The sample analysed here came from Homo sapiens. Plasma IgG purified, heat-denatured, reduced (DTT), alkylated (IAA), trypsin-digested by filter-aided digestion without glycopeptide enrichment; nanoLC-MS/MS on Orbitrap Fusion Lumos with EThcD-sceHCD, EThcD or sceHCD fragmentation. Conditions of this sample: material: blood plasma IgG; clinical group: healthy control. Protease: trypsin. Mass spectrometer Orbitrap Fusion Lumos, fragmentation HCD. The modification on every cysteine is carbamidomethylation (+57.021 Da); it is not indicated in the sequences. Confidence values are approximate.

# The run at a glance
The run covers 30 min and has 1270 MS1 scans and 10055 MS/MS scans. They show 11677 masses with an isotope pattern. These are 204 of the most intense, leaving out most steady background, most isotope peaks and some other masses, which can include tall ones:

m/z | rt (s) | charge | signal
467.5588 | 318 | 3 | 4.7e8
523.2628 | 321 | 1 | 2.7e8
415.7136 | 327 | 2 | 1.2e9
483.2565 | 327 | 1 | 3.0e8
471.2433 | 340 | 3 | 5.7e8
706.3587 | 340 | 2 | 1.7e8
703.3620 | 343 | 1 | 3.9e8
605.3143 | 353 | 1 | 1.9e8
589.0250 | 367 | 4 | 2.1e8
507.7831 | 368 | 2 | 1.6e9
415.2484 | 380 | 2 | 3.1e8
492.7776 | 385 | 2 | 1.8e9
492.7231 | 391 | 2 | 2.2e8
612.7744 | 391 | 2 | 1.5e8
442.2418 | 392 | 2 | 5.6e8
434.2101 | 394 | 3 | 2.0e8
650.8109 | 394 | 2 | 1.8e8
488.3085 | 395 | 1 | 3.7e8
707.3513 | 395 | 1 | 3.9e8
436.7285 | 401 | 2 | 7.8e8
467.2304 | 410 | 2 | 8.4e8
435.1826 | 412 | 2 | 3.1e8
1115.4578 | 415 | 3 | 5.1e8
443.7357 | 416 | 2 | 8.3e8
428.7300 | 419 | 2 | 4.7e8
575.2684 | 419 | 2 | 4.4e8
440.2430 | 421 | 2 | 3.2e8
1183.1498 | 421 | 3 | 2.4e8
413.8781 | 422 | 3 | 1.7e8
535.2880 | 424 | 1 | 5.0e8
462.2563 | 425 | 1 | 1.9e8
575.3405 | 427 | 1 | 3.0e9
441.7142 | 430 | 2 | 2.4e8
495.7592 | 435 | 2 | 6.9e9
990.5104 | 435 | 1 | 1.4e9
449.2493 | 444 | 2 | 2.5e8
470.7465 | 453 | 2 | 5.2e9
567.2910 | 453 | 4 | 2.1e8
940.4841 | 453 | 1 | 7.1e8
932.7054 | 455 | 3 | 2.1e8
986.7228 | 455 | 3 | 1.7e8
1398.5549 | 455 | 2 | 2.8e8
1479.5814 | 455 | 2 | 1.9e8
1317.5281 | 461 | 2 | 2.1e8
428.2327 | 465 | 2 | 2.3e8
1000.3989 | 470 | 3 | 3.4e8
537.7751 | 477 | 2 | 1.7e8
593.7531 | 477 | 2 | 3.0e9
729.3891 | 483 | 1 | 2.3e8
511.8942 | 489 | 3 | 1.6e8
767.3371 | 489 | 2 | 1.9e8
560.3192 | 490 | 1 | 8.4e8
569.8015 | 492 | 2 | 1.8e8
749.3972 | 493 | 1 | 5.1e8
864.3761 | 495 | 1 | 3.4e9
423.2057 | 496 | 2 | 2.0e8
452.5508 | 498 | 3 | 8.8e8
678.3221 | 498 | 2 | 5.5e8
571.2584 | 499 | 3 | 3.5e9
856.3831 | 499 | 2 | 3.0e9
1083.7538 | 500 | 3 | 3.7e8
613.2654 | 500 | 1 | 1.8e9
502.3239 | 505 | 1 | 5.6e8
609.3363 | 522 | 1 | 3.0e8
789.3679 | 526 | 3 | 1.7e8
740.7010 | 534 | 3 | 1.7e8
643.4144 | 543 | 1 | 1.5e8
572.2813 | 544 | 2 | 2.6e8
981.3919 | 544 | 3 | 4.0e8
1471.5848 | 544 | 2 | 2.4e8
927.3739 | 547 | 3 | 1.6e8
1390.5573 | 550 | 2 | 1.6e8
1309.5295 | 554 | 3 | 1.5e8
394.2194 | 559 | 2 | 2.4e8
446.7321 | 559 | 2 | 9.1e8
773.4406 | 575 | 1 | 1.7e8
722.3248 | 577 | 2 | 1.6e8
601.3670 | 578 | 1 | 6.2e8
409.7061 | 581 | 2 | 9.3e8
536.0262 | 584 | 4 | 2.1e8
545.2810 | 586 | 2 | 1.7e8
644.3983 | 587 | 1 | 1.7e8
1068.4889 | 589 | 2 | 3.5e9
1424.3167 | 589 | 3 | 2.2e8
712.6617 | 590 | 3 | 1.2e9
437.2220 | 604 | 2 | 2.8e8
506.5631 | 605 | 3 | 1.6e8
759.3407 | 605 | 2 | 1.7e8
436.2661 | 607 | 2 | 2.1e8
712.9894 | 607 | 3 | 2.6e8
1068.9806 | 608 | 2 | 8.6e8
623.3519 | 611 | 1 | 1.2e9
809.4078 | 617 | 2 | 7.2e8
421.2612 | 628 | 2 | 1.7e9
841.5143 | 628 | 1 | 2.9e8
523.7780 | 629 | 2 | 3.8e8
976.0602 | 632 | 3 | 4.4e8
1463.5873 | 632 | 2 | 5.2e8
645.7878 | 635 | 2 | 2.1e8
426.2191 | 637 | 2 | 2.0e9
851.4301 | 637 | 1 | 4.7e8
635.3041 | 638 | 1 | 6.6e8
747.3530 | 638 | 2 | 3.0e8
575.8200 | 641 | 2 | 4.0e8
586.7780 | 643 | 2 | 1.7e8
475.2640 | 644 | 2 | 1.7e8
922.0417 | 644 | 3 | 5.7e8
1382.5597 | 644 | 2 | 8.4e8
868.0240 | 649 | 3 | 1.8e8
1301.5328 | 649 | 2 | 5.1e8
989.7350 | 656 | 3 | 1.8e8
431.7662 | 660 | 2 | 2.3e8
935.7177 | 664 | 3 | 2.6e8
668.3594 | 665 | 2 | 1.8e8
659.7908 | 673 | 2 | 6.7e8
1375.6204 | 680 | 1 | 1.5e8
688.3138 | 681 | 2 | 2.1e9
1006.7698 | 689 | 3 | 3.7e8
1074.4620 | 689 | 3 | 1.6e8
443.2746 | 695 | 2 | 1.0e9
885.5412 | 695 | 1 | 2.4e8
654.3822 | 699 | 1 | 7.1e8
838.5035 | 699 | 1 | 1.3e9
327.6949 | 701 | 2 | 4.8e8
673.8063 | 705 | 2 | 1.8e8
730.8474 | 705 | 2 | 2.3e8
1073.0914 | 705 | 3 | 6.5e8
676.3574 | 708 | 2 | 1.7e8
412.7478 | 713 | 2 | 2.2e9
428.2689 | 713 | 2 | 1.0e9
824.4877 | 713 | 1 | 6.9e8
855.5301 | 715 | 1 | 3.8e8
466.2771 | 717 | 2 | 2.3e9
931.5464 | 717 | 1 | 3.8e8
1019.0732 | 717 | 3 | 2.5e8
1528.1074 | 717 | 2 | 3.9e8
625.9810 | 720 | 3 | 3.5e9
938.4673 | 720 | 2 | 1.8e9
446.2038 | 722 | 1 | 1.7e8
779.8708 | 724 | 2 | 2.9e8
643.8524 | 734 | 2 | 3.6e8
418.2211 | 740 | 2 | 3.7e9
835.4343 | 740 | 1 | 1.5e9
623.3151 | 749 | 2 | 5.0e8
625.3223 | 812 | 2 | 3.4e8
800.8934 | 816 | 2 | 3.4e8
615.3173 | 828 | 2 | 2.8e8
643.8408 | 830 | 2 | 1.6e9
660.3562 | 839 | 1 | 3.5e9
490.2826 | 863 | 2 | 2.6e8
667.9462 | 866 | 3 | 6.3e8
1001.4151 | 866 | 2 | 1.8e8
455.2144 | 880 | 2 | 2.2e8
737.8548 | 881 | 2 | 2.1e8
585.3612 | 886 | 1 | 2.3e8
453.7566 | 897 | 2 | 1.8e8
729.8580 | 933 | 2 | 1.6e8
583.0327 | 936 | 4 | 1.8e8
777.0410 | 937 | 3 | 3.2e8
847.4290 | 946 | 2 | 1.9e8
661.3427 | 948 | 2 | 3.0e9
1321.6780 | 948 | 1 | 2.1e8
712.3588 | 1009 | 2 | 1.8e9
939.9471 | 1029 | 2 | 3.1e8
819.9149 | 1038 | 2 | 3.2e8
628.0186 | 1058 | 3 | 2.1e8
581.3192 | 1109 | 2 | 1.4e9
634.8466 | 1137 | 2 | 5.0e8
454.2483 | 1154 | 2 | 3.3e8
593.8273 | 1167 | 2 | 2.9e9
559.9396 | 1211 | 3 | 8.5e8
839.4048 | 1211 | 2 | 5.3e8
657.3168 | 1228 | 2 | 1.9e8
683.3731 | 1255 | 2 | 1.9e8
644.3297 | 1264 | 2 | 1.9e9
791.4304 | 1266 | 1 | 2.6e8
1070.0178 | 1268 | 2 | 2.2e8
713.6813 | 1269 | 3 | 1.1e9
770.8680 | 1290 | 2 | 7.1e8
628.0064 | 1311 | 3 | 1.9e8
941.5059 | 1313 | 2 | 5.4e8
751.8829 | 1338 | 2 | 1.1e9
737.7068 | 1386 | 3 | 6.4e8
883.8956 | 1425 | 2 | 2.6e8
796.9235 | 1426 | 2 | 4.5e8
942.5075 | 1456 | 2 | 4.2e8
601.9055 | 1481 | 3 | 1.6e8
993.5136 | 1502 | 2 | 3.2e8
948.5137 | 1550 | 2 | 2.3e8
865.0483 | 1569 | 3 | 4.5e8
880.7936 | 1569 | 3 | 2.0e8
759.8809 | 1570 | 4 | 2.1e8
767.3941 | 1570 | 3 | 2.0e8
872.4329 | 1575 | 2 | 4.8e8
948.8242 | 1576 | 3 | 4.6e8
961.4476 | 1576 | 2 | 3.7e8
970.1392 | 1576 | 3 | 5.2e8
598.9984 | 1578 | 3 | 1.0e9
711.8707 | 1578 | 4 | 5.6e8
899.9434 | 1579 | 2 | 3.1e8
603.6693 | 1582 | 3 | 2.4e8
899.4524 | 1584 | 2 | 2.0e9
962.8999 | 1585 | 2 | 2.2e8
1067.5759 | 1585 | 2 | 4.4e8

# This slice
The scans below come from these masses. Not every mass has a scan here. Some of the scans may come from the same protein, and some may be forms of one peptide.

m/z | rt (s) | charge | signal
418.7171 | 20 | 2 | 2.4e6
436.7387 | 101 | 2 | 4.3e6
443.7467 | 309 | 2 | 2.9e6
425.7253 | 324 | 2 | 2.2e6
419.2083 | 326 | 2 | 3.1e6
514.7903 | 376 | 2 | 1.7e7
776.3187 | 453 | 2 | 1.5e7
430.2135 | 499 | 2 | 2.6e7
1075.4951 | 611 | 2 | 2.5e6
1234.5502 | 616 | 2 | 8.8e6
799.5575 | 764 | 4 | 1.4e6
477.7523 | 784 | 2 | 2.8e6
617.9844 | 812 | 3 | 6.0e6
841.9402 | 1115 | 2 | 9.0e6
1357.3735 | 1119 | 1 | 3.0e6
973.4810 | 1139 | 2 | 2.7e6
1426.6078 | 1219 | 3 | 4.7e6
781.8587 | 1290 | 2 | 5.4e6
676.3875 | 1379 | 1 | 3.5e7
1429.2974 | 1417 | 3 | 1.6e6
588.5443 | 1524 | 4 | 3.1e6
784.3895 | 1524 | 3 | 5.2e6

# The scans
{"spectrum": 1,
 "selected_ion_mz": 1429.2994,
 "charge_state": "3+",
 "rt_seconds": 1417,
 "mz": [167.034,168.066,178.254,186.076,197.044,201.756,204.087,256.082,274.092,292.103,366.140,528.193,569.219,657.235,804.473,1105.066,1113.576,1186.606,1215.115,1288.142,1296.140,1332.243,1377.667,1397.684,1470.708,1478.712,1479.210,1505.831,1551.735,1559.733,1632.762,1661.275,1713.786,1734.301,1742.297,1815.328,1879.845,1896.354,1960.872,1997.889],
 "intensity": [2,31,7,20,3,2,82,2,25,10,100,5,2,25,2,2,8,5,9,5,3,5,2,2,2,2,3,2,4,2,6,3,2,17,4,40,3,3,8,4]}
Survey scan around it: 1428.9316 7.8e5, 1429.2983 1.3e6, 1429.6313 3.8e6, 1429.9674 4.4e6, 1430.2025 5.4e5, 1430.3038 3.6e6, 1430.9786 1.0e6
Top candidate: unidentified

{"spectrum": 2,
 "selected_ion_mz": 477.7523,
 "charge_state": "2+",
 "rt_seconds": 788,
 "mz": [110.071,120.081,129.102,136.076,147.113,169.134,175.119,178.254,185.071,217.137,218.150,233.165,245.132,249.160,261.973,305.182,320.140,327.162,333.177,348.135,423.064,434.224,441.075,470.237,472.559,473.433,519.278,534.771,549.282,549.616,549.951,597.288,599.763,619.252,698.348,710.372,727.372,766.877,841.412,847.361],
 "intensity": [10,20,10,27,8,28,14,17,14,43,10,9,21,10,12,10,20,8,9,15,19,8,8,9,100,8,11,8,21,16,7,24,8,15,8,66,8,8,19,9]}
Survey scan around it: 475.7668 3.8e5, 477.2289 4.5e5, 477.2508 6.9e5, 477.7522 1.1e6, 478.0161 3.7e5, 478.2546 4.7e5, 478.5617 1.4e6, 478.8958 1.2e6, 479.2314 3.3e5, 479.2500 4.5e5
Top candidate: LMIYE[Methyl]GSK, 40%
Source protein: Immunoglobulin lambda variable 2-23 (IGLV2-23, P01705), if the peptide is right
Fragment annotation:
- 147.113: y(1)
- 434.224: y(4)
- 597.288: y(5)
- 710.372: y(6)
- 841.412: y(7)
- 245.132: b(2)
- 129.102: y(1)-H2O
- 217.137: a(2)
- 136.076: immonium Y

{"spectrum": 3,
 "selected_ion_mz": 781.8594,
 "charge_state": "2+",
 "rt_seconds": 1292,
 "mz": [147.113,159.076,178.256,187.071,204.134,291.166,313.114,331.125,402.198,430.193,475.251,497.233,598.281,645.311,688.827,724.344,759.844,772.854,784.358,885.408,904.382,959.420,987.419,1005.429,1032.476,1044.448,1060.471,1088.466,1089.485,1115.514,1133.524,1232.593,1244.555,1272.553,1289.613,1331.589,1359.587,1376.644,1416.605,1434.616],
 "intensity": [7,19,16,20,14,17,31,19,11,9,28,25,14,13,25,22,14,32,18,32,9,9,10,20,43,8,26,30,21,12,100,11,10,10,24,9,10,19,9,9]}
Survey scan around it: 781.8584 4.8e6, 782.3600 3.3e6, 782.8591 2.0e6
Top candidate: unknown

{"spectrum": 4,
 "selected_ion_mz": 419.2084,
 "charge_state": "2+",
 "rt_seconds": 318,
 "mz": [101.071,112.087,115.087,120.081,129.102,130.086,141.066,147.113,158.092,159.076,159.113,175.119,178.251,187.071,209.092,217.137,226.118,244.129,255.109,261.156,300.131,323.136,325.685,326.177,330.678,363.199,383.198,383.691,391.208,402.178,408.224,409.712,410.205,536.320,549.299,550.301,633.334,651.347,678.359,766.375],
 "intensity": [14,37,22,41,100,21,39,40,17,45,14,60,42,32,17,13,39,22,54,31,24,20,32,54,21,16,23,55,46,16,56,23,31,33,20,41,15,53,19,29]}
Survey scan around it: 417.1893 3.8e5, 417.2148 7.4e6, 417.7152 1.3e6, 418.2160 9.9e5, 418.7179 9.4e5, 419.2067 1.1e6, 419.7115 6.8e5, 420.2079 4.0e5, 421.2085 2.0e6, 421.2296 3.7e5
Top candidate: ADN[Deamidated]KFNK, 95%
Source protein: Immunoglobulin G-binding protein A (spa, P38507, Staphylococcus aureus), a common contaminant
Fragment annotation:
- 147.113: y(1)
- 261.156: y(2)
- 408.224: y(3)
- 536.320: y(4)
- 651.347: y(5)
- 326.177: y(5) 2+
- 766.375: y(6)
- 383.691: y(6) 2+
- 187.071: b(2)
- 129.102: y(1)-H2O
- 130.086: y(1)-NH3
- 244.129: y(2)-NH3
- 159.076: a(2)
- 410.205: parent-H2O 2+
- 120.081: immonium F

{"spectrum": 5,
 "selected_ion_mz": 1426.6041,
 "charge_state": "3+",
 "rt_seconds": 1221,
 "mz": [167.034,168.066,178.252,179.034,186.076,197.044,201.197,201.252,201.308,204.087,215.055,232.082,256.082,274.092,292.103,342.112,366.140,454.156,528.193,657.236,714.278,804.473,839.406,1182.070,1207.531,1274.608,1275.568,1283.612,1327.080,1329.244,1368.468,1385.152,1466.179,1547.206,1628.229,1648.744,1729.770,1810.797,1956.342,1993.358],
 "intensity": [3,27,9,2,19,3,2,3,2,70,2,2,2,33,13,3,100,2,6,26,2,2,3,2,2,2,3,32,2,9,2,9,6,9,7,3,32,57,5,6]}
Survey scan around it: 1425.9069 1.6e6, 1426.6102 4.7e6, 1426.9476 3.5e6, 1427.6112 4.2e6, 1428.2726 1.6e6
Top candidate: unidentified

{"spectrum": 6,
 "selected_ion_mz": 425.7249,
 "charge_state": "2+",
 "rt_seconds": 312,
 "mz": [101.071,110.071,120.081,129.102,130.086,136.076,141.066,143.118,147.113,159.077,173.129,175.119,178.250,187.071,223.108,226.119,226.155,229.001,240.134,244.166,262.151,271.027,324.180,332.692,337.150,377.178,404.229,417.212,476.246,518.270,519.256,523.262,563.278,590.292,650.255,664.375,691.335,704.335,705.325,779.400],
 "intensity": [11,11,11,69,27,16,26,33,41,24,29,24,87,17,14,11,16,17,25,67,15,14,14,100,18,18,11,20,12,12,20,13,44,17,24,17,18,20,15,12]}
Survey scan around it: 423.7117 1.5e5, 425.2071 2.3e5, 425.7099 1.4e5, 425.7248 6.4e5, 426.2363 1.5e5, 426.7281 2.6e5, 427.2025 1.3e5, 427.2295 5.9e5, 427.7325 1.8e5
Against scan 4, the neutral mass is about 13.03 Da heavier. Shared peaks include that scan's b(2) and y(1). Shifted by that mass, divided by the ion's charge: that scan's y(5) to 664.375, y(5) 2+ to 332.692, y(6) to 779.400.
Top candidate: ADNK[Methyl]FNK, 75%
Source protein: Immunoglobulin G-binding protein A (spa, P38507, Staphylococcus aureus), a common contaminant, if the peptide is right
Fragment annotation:
- 147.113: y(1)
- 664.375: y(5)
- 332.692: y(5) 2+
- 779.400: y(6)
- 187.071: b(2)
- 590.292: b(5)
- 704.335: b(6)
- 129.102: y(1)-H2O
- 130.086: y(1)-NH3
- 324.180: y(5)-NH3 2+
- 159.077: a(2)
- 417.212: parent-NH3 2+
- 404.229: internal NK[Methyl]F
- 518.270: internal NK[Methyl]FN
- 519.256: internal DNK[Methyl]F
- 120.081: immonium F

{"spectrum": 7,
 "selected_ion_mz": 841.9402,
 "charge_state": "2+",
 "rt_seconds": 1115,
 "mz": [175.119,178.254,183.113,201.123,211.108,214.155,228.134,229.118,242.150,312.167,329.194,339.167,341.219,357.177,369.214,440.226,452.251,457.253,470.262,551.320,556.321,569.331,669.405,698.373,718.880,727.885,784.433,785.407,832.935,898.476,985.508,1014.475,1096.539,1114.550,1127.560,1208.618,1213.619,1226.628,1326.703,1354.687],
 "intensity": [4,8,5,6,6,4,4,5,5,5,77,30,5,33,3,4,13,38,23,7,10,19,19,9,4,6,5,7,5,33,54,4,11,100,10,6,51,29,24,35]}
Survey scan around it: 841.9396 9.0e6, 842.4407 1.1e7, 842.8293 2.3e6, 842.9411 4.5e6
Top candidate: EVKLEES[Formyl]GGGLVQPGR, 35%
Fragment annotation:
- 175.119: y(1)
- 329.194: y(3)
- 457.253: y(4)
- 556.321: y(5)
- 669.405: y(6)
- 727.885: y(14) 2+
- 229.118: b(2)
- 1014.475: b(10)
- 1127.560: b(11)
- 1226.628: b(12)
- 1354.687: b(13)
- 312.167: y(3)-NH3
- 440.226: y(4)-NH3
- 718.880: y(14)-H2O 2+
- 211.108: b(2)-H2O
- 1208.618: b(12)-H2O
- 201.123: a(2)
- 832.935: parent-H2O 2+
- 228.134: internal GGL
- 341.219: internal LVQ

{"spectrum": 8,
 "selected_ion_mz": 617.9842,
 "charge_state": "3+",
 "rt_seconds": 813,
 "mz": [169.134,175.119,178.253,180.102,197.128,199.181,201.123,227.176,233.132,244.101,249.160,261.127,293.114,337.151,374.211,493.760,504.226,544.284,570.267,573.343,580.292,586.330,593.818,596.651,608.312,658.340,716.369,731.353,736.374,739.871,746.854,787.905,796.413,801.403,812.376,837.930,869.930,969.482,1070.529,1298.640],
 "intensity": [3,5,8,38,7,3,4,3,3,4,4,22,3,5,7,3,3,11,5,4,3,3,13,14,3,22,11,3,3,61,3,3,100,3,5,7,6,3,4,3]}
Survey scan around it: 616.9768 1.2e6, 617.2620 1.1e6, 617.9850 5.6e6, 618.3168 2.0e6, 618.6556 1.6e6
Top candidate: unassigned

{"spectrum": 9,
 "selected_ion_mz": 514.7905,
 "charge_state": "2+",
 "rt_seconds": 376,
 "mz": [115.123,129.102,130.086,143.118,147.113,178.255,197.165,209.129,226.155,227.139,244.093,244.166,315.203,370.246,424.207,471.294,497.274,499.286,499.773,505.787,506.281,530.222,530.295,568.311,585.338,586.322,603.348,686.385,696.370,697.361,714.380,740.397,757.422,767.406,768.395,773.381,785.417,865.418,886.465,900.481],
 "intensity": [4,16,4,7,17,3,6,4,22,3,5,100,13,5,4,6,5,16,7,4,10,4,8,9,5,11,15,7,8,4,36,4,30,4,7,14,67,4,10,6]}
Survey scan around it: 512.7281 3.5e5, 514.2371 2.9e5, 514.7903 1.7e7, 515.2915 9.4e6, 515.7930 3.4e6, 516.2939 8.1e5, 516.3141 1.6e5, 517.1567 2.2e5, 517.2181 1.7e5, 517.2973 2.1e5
Top candidate: K[Methyl]LNESQAPK, 90%
Source protein: Immunoglobulin G-binding protein A (spa, P38507, Staphylococcus aureus), a common contaminant
Fragment annotation:
- 147.113: y(1)
- 244.166: y(2)
- 315.203: y(3)
- 530.295: y(5)
- 773.381: y(7)
- 886.465: y(8)
- 370.246: b(3)
- 499.286: b(4)
- 586.322: b(5)
- 714.380: b(6)
- 785.417: b(7)
- 129.102: y(1)-H2O
- 130.086: y(1)-NH3
- 226.155: y(2)-H2O
- 227.139: y(2)-NH3
- 568.311: b(5)-H2O
- 696.370: b(6)-H2O
- 767.406: b(7)-H2O
- 768.395: b(7)-NH3
- 115.123: a(1)
- 471.294: a(4)
- 686.385: a(6)
- 757.422: a(7)
- 505.787: parent-H2O 2+
- 506.281: parent-NH3 2+
- 244.093: internal NE

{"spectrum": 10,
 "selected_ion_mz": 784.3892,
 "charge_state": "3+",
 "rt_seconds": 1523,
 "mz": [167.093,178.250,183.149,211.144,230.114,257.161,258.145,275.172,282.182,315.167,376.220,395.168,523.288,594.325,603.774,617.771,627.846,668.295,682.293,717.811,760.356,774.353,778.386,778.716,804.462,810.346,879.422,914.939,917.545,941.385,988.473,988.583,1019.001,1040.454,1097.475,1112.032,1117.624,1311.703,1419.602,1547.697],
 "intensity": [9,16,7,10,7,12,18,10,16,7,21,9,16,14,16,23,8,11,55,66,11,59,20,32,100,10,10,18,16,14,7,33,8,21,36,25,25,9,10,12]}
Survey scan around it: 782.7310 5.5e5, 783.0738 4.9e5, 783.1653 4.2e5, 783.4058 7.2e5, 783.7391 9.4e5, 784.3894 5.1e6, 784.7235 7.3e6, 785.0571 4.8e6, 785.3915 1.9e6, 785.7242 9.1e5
Top candidate: KGETFSCMVGHEALPLAFTQK, 99%
Source protein: Immunoglobulin alpha-2 heavy chain (P0DOX2) (or a close relative)
Fragment annotation:
- 275.172: y(2)
- 376.220: y(3)
- 523.288: y(4)
- 594.325: y(5)
- 804.462: y(7)
- 917.545: y(8)
- 988.583: y(9)
- 1117.624: y(10)
- 627.846: y(11) 2+
- 1311.703: y(12)
- 1019.001: y(18) 2+
- 1112.032: y(20) 2+
- 315.167: b(3)
- 810.346: b(7)
- 941.385: b(8)
- 1040.454: b(9)
- 1097.475: b(10)
- 617.771: b(11) 2+
- 682.293: b(12) 2+
- 717.811: b(13) 2+
- 1547.697: b(14)
- 774.353: b(14) 2+
- 879.422: b(16) 2+
- 914.939: b(17) 2+
- 988.473: b(18) 2+
- 257.161: y(2)-H2O
- 258.145: y(2)-NH3
- 778.386: parent-H2O 3+
- 778.716: parent-NH3 3+
- 183.149: internal LP-CO
- 211.144: internal LP
- 230.114: internal TQ
- 282.182: internal ALP
- 395.168: internal GHEA

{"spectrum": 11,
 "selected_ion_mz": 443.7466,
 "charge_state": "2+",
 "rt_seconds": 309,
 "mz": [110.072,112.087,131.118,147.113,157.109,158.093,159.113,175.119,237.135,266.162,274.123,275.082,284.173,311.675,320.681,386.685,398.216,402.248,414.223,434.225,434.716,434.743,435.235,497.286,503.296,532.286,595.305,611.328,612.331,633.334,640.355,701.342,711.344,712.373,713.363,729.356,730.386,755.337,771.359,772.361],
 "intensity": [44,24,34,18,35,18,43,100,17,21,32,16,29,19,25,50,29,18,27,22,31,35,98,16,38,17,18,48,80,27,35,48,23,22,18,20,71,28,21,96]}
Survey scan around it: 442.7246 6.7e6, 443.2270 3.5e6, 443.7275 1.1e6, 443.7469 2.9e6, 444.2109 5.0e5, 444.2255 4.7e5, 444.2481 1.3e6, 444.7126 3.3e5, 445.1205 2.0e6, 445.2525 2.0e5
Top candidate: no peptide assigned

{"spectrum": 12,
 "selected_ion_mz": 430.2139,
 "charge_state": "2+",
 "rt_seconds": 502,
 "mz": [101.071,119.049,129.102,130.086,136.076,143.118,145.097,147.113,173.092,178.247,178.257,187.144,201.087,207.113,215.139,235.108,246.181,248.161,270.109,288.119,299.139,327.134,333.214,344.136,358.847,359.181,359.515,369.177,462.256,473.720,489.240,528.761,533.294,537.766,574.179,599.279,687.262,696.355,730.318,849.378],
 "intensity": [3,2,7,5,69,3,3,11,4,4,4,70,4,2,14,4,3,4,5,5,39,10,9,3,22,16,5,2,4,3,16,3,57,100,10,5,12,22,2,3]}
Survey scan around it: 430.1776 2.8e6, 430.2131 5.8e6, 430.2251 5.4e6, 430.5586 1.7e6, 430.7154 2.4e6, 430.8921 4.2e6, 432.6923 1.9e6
Top candidate: no confident match

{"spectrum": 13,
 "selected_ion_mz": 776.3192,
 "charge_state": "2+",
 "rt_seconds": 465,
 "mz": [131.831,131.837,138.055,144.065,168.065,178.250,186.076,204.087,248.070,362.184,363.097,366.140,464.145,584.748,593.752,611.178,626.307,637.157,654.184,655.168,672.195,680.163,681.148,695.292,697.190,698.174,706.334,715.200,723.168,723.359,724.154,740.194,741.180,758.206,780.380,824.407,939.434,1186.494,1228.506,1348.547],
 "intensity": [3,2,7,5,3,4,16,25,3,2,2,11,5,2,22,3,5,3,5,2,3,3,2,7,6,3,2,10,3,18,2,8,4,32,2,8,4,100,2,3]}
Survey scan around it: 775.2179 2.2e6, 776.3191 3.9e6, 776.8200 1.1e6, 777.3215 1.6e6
Top candidate: SCDTPPPCPR with O-linked sugar of composition HexNAc1Hex1 (+365.132 Da); the site is not settled, 90%
Source protein: Immunoglobulin heavy constant gamma 3 (IGHG3, P01860)
Fragment annotation:
- 626.307: y(5)
- 723.359: y(6)
- 362.184: y(6) 2+
- 824.407: y(7)
- 939.434: y(8)
- 248.070: b(2)
- 363.097: b(3)
- 464.145: b(4)
- 706.334: y(6)-NH3
- 138.055: HexNAc fragment
- 144.065: HexNAc fragment
- 168.065: HexNAc-2H2O
- 186.076: HexNAc-H2O
- 204.087: HexNAc
- 366.140: HexHexNAc
- 593.752: Y0 2+
- 695.292: Y1 2+
- 1186.494: Y0

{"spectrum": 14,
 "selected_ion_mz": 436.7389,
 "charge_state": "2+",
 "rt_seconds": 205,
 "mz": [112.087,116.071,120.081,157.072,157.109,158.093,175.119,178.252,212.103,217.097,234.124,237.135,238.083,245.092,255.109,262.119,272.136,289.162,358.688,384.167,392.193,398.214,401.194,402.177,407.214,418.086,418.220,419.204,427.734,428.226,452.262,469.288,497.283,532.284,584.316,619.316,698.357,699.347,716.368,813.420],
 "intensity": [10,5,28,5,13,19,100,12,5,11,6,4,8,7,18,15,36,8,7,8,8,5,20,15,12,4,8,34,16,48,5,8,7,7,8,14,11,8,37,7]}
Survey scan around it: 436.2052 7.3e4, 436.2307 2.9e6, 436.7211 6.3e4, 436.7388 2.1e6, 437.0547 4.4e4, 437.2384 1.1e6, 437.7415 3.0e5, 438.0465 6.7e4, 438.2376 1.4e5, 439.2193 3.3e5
Top candidate: RPSGVSNR, 99%
Source protein: Immunoglobulin lambda variable 2-14 (IGLV2-14, P01704) (or a close relative)
Fragment annotation:
- 175.119: y(1)
- 289.162: y(2)
- 532.284: y(5)
- 619.316: y(6)
- 716.368: y(7)
- 358.688: y(7) 2+
- 398.214: b(4)
- 497.283: b(5)
- 584.316: b(6)
- 698.357: b(7)
- 157.109: y(1)-H2O
- 158.093: y(1)-NH3
- 272.136: y(2)-NH3
- 699.347: y(7)-NH3
- 237.135: b(2)-NH3
- 469.288: a(5)
- 427.734: parent-H2O 2+
- 428.226: parent-NH3 2+
- 112.087: immonium R-NH3

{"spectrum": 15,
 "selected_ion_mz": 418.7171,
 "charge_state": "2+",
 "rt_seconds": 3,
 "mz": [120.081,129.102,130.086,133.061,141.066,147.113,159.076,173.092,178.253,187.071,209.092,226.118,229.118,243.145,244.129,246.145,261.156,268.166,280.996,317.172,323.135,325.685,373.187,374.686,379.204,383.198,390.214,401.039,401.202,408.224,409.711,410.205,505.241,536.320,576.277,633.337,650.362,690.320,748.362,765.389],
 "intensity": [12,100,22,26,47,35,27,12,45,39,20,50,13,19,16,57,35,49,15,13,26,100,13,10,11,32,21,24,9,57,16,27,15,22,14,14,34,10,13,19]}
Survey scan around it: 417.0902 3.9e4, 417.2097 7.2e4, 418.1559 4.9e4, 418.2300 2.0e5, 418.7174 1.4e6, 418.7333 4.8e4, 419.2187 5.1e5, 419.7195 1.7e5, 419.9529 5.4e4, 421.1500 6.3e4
Compared with scan 4, this peptide measures about 0.98 Da lighter. Shared peaks include scan 4's b(2), y(1), y(2), y(3) and y(4). Moved by the same mass, divided by the ion's charge: that scan's y(5) to 650.362, y(5) 2+ to 325.685, y(6) to 765.389, y(6) 2+ to 383.198.
Top candidate: ADNKFNK, 99%
Source protein: Immunoglobulin G-binding protein A (spa, P38507, Staphylococcus aureus), a common contaminant
Fragment annotation:
- 147.113: y(1)
- 261.156: y(2)
- 408.224: y(3)
- 536.320: y(4)
- 650.362: y(5)
- 325.685: y(5) 2+
- 765.389: y(6)
- 383.198: y(6) 2+
- 187.071: b(2)
- 576.277: b(5)
- 690.320: b(6)
- 129.102: y(1)-H2O
- 130.086: y(1)-NH3
- 243.145: y(2)-H2O
- 244.129: y(2)-NH3
- 390.214: y(3)-H2O
- 633.337: y(5)-NH3
- 317.172: y(5)-NH3 2+
- 748.362: y(6)-NH3
- 374.686: y(6)-NH3 2+
- 159.076: a(2)
- 409.711: parent-H2O 2+
- 410.205: parent-NH3 2+
- 505.241: internal DNKF
- 120.081: immonium F

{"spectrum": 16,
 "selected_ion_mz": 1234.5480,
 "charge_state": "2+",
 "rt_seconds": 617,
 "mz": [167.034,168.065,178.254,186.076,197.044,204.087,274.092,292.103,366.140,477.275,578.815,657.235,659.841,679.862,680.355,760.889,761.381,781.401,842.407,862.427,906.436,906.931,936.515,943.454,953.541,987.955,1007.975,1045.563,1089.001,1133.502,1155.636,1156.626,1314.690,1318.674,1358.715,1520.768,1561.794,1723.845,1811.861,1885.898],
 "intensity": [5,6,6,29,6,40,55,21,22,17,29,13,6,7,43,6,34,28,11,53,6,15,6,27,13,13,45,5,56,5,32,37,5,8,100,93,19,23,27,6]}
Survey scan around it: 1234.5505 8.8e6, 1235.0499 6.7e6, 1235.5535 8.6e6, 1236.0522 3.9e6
Top candidate: no confident match

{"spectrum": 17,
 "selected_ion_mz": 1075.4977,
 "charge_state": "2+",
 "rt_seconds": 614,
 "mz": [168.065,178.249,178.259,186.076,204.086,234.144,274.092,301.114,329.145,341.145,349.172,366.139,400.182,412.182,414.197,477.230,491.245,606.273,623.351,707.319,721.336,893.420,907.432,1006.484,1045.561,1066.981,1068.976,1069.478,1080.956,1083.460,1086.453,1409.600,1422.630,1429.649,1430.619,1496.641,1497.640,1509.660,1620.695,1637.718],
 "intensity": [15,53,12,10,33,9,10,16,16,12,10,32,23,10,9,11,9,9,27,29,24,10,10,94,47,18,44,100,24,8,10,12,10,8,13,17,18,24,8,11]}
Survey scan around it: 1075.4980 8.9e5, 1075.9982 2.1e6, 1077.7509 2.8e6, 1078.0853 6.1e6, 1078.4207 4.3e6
Top candidate: unidentified

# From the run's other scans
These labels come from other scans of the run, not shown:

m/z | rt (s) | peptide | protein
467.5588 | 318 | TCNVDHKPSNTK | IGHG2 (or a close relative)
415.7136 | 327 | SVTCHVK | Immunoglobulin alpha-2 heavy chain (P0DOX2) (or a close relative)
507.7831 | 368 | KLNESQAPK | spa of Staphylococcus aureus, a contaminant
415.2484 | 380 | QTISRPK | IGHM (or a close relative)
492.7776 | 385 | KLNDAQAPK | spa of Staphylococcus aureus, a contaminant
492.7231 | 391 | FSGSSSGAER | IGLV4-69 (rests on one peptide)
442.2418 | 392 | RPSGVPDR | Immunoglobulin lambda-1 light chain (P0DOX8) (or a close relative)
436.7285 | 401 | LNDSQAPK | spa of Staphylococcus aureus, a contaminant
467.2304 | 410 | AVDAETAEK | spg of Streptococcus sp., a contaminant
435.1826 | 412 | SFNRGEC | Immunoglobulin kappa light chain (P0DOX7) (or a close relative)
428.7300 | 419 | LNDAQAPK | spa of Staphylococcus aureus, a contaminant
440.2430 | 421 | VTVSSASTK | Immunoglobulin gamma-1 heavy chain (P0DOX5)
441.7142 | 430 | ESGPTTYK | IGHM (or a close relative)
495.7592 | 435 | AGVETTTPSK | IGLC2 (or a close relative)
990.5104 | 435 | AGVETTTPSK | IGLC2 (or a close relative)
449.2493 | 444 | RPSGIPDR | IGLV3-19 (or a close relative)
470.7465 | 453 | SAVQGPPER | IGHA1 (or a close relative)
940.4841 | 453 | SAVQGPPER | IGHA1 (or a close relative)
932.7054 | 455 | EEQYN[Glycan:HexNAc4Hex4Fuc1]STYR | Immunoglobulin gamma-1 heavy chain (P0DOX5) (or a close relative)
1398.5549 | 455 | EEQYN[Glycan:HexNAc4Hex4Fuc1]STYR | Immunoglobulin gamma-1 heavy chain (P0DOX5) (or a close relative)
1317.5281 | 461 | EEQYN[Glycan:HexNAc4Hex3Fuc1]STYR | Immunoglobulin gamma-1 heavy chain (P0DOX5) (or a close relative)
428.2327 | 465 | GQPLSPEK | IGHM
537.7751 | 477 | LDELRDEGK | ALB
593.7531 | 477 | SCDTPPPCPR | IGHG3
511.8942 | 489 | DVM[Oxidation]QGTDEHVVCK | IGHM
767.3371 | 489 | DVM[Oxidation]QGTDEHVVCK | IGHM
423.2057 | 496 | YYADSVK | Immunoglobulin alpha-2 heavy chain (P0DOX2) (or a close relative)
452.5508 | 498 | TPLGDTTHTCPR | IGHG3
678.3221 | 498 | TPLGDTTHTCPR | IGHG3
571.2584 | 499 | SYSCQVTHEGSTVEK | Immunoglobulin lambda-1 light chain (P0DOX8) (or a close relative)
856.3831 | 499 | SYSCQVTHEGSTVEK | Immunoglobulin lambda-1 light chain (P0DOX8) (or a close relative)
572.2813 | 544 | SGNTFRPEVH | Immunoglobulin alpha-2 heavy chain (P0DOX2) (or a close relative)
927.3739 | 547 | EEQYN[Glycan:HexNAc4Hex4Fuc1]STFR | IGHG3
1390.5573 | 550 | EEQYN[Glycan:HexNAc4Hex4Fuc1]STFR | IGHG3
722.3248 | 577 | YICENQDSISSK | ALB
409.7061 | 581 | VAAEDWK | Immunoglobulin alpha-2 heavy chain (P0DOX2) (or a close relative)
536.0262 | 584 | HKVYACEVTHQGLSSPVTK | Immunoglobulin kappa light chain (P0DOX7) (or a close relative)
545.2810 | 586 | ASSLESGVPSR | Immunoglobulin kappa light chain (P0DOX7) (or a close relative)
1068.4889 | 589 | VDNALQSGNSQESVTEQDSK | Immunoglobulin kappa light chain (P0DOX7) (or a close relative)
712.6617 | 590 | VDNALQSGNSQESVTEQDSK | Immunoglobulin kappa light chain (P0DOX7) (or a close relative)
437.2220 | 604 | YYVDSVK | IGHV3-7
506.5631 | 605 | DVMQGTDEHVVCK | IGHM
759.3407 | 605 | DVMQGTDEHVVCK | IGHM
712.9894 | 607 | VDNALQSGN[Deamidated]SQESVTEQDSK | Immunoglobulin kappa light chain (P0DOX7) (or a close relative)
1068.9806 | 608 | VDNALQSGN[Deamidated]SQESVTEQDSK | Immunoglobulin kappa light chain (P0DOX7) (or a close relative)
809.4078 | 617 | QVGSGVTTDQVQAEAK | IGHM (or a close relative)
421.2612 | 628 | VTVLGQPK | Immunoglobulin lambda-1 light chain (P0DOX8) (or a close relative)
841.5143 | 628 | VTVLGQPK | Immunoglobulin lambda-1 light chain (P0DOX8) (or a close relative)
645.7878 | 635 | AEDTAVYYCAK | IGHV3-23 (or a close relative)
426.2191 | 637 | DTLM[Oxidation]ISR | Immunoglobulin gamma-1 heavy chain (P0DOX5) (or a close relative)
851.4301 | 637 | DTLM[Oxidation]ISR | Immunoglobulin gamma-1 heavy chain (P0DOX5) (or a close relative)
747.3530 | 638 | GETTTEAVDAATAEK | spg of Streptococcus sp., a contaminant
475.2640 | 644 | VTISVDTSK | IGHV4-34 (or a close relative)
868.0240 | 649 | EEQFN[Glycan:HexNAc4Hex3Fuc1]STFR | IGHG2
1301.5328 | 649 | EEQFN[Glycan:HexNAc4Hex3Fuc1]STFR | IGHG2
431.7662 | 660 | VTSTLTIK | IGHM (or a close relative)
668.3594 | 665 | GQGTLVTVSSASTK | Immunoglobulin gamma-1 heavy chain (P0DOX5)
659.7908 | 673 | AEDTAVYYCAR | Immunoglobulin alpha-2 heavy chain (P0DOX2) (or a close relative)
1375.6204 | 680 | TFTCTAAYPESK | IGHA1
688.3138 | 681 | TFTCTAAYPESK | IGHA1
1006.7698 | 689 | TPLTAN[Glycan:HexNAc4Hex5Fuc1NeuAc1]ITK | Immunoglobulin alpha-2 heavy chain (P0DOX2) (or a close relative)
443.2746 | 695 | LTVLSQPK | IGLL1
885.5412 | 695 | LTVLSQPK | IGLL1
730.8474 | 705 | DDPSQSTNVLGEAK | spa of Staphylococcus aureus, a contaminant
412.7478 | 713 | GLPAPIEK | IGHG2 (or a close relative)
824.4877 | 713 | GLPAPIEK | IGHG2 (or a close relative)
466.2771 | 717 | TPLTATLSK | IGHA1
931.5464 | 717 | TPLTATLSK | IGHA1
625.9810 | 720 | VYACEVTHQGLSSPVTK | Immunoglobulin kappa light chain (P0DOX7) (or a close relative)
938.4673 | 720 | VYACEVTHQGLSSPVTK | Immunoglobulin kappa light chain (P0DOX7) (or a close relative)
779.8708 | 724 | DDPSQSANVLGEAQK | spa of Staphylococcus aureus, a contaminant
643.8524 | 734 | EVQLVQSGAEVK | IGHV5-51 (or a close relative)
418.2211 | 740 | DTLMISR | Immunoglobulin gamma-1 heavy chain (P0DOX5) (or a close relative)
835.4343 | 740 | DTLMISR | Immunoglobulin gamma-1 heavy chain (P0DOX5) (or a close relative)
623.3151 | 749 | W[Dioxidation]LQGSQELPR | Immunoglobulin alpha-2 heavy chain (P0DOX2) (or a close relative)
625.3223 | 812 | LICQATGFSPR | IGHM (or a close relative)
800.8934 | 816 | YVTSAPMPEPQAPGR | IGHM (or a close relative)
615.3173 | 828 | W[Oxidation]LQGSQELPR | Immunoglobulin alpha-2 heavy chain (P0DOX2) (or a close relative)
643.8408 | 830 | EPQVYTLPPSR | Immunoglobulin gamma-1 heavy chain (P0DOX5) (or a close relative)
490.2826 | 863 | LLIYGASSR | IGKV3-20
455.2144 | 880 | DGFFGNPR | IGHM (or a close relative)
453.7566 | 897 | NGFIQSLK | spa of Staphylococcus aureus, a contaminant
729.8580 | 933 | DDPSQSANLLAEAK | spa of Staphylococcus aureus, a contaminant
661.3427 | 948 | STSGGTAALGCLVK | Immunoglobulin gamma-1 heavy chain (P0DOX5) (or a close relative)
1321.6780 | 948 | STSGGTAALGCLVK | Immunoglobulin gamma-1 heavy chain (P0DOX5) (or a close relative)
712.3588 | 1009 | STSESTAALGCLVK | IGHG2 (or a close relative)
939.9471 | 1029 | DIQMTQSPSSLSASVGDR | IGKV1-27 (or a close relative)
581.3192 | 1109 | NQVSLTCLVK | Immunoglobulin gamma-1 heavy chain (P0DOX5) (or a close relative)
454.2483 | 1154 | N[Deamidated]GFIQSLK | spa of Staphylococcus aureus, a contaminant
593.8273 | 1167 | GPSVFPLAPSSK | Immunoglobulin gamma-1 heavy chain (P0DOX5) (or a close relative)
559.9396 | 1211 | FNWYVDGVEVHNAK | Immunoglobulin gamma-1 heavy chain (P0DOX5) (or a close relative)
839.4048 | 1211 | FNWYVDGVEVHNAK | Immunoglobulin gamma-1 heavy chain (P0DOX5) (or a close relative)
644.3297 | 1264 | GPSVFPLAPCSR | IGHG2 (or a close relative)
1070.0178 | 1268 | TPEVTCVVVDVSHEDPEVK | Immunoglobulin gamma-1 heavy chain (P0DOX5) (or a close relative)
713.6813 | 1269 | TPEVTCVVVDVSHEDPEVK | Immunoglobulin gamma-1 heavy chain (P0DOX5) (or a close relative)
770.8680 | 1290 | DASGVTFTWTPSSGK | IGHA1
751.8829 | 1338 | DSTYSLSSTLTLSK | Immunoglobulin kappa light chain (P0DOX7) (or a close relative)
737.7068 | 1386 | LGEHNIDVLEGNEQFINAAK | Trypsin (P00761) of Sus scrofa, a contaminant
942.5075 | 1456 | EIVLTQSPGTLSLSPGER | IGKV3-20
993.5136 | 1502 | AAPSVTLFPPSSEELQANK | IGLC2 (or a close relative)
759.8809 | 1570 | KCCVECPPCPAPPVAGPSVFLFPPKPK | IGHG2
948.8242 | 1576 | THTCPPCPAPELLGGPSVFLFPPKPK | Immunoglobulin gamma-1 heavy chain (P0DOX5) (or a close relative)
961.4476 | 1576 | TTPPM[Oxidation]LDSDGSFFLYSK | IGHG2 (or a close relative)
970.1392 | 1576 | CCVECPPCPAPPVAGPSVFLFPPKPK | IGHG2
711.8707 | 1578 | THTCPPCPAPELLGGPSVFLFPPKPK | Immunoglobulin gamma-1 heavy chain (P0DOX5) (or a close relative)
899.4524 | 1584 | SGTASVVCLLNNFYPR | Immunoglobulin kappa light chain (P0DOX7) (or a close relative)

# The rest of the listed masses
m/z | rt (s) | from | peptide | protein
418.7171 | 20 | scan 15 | ADNKFNK | spa of Staphylococcus aureus, a contaminant
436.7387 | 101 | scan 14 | RPSGVSNR | IGLV2-14 (or a close relative)
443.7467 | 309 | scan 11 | not assigned | -
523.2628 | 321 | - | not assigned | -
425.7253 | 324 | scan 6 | ADNK[Methyl]FNK (uncertain) | spa of Staphylococcus aureus, a contaminant, if the peptide is right
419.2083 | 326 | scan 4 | ADN[Deamidated]KFNK | spa of Staphylococcus aureus, a contaminant
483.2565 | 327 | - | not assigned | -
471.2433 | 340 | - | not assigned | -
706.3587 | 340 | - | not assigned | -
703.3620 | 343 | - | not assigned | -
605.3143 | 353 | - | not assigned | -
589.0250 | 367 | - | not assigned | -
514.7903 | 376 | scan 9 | K[Methyl]LNESQAPK | spa of Staphylococcus aureus, a contaminant
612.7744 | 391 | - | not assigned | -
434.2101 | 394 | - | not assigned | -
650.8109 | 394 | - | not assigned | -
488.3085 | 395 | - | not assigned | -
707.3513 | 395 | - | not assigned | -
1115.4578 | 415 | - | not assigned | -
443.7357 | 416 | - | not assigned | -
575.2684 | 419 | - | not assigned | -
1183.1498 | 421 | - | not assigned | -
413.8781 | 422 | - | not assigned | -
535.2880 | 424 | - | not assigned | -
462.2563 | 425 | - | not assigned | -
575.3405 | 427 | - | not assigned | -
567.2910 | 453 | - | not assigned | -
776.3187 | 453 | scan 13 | SCDTPPPCPR, carrying O-linked sugar of composition HexNAc1Hex1 (+365.132 Da) at an undetermined site | IGHG3
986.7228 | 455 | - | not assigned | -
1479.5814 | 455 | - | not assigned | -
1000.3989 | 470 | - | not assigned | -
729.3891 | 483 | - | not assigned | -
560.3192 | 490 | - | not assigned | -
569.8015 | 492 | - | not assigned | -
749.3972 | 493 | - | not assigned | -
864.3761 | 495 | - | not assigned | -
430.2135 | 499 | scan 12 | not assigned | -
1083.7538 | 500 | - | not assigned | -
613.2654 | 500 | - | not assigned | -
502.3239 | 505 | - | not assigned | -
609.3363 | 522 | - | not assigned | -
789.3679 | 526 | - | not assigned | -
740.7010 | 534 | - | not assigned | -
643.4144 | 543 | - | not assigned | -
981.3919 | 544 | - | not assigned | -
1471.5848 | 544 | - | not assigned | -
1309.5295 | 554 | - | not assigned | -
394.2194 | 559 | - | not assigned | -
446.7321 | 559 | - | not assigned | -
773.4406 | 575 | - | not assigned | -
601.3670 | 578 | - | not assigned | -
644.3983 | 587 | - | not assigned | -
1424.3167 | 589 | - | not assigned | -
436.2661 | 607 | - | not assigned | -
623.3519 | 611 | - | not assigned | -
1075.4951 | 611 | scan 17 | not assigned | -
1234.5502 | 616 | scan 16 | not assigned | -
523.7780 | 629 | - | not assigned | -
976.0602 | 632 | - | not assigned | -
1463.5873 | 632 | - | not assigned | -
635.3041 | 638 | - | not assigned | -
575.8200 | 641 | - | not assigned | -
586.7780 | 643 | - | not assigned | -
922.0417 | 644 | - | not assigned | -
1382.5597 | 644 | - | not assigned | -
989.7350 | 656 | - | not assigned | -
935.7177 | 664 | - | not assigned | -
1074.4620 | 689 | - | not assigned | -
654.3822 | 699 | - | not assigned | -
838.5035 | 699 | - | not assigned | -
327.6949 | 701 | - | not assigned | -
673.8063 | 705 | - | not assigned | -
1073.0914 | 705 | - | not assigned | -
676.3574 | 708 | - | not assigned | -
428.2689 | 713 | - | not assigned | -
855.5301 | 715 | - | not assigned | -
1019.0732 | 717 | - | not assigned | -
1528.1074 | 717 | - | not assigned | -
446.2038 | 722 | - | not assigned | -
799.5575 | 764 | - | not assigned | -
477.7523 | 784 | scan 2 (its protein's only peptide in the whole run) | LMIYE[Methyl]GSK (only a guess) | IGLV2-23, if the peptide is right (rests on one peptide)
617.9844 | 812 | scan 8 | not assigned | -
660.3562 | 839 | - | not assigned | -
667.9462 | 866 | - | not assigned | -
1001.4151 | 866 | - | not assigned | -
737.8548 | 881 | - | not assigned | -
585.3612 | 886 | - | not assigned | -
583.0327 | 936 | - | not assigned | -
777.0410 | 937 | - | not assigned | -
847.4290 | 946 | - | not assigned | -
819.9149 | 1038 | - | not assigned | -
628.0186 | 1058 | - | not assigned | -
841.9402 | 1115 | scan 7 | EVKLEES[Formyl]GGGLVQPGR (only a guess) | -
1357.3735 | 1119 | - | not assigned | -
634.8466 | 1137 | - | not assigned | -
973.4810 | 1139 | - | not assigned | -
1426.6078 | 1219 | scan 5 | not assigned | -
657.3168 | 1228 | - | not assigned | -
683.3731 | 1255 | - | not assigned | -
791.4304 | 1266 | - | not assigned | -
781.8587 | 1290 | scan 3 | not assigned | -
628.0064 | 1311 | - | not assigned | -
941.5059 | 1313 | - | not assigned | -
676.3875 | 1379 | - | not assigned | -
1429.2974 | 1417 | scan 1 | not assigned | -
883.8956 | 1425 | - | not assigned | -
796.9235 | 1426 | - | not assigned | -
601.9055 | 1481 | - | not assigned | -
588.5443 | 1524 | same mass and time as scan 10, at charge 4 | KGETFSCMVGHEALPLAFTQK | Immunoglobulin alpha-2 heavy chain (P0DOX2) (or a close relative)
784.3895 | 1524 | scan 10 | KGETFSCMVGHEALPLAFTQK | Immunoglobulin alpha-2 heavy chain (P0DOX2) (or a close relative)
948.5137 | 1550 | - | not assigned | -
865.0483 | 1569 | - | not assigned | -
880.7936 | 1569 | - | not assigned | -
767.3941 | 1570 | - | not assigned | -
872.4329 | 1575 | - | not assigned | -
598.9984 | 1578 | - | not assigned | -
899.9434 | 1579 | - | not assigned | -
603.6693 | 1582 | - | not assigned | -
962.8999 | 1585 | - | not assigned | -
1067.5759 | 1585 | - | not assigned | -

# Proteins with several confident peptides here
- Scans 4, 9 and 15: 2 peptides of Immunoglobulin G-binding protein A (spa, P38507, Staphylococcus aureus), a common contaminant. These scans cover residues 145-153 and 212-218 of its 508 residues. Scan 6 may belong here too.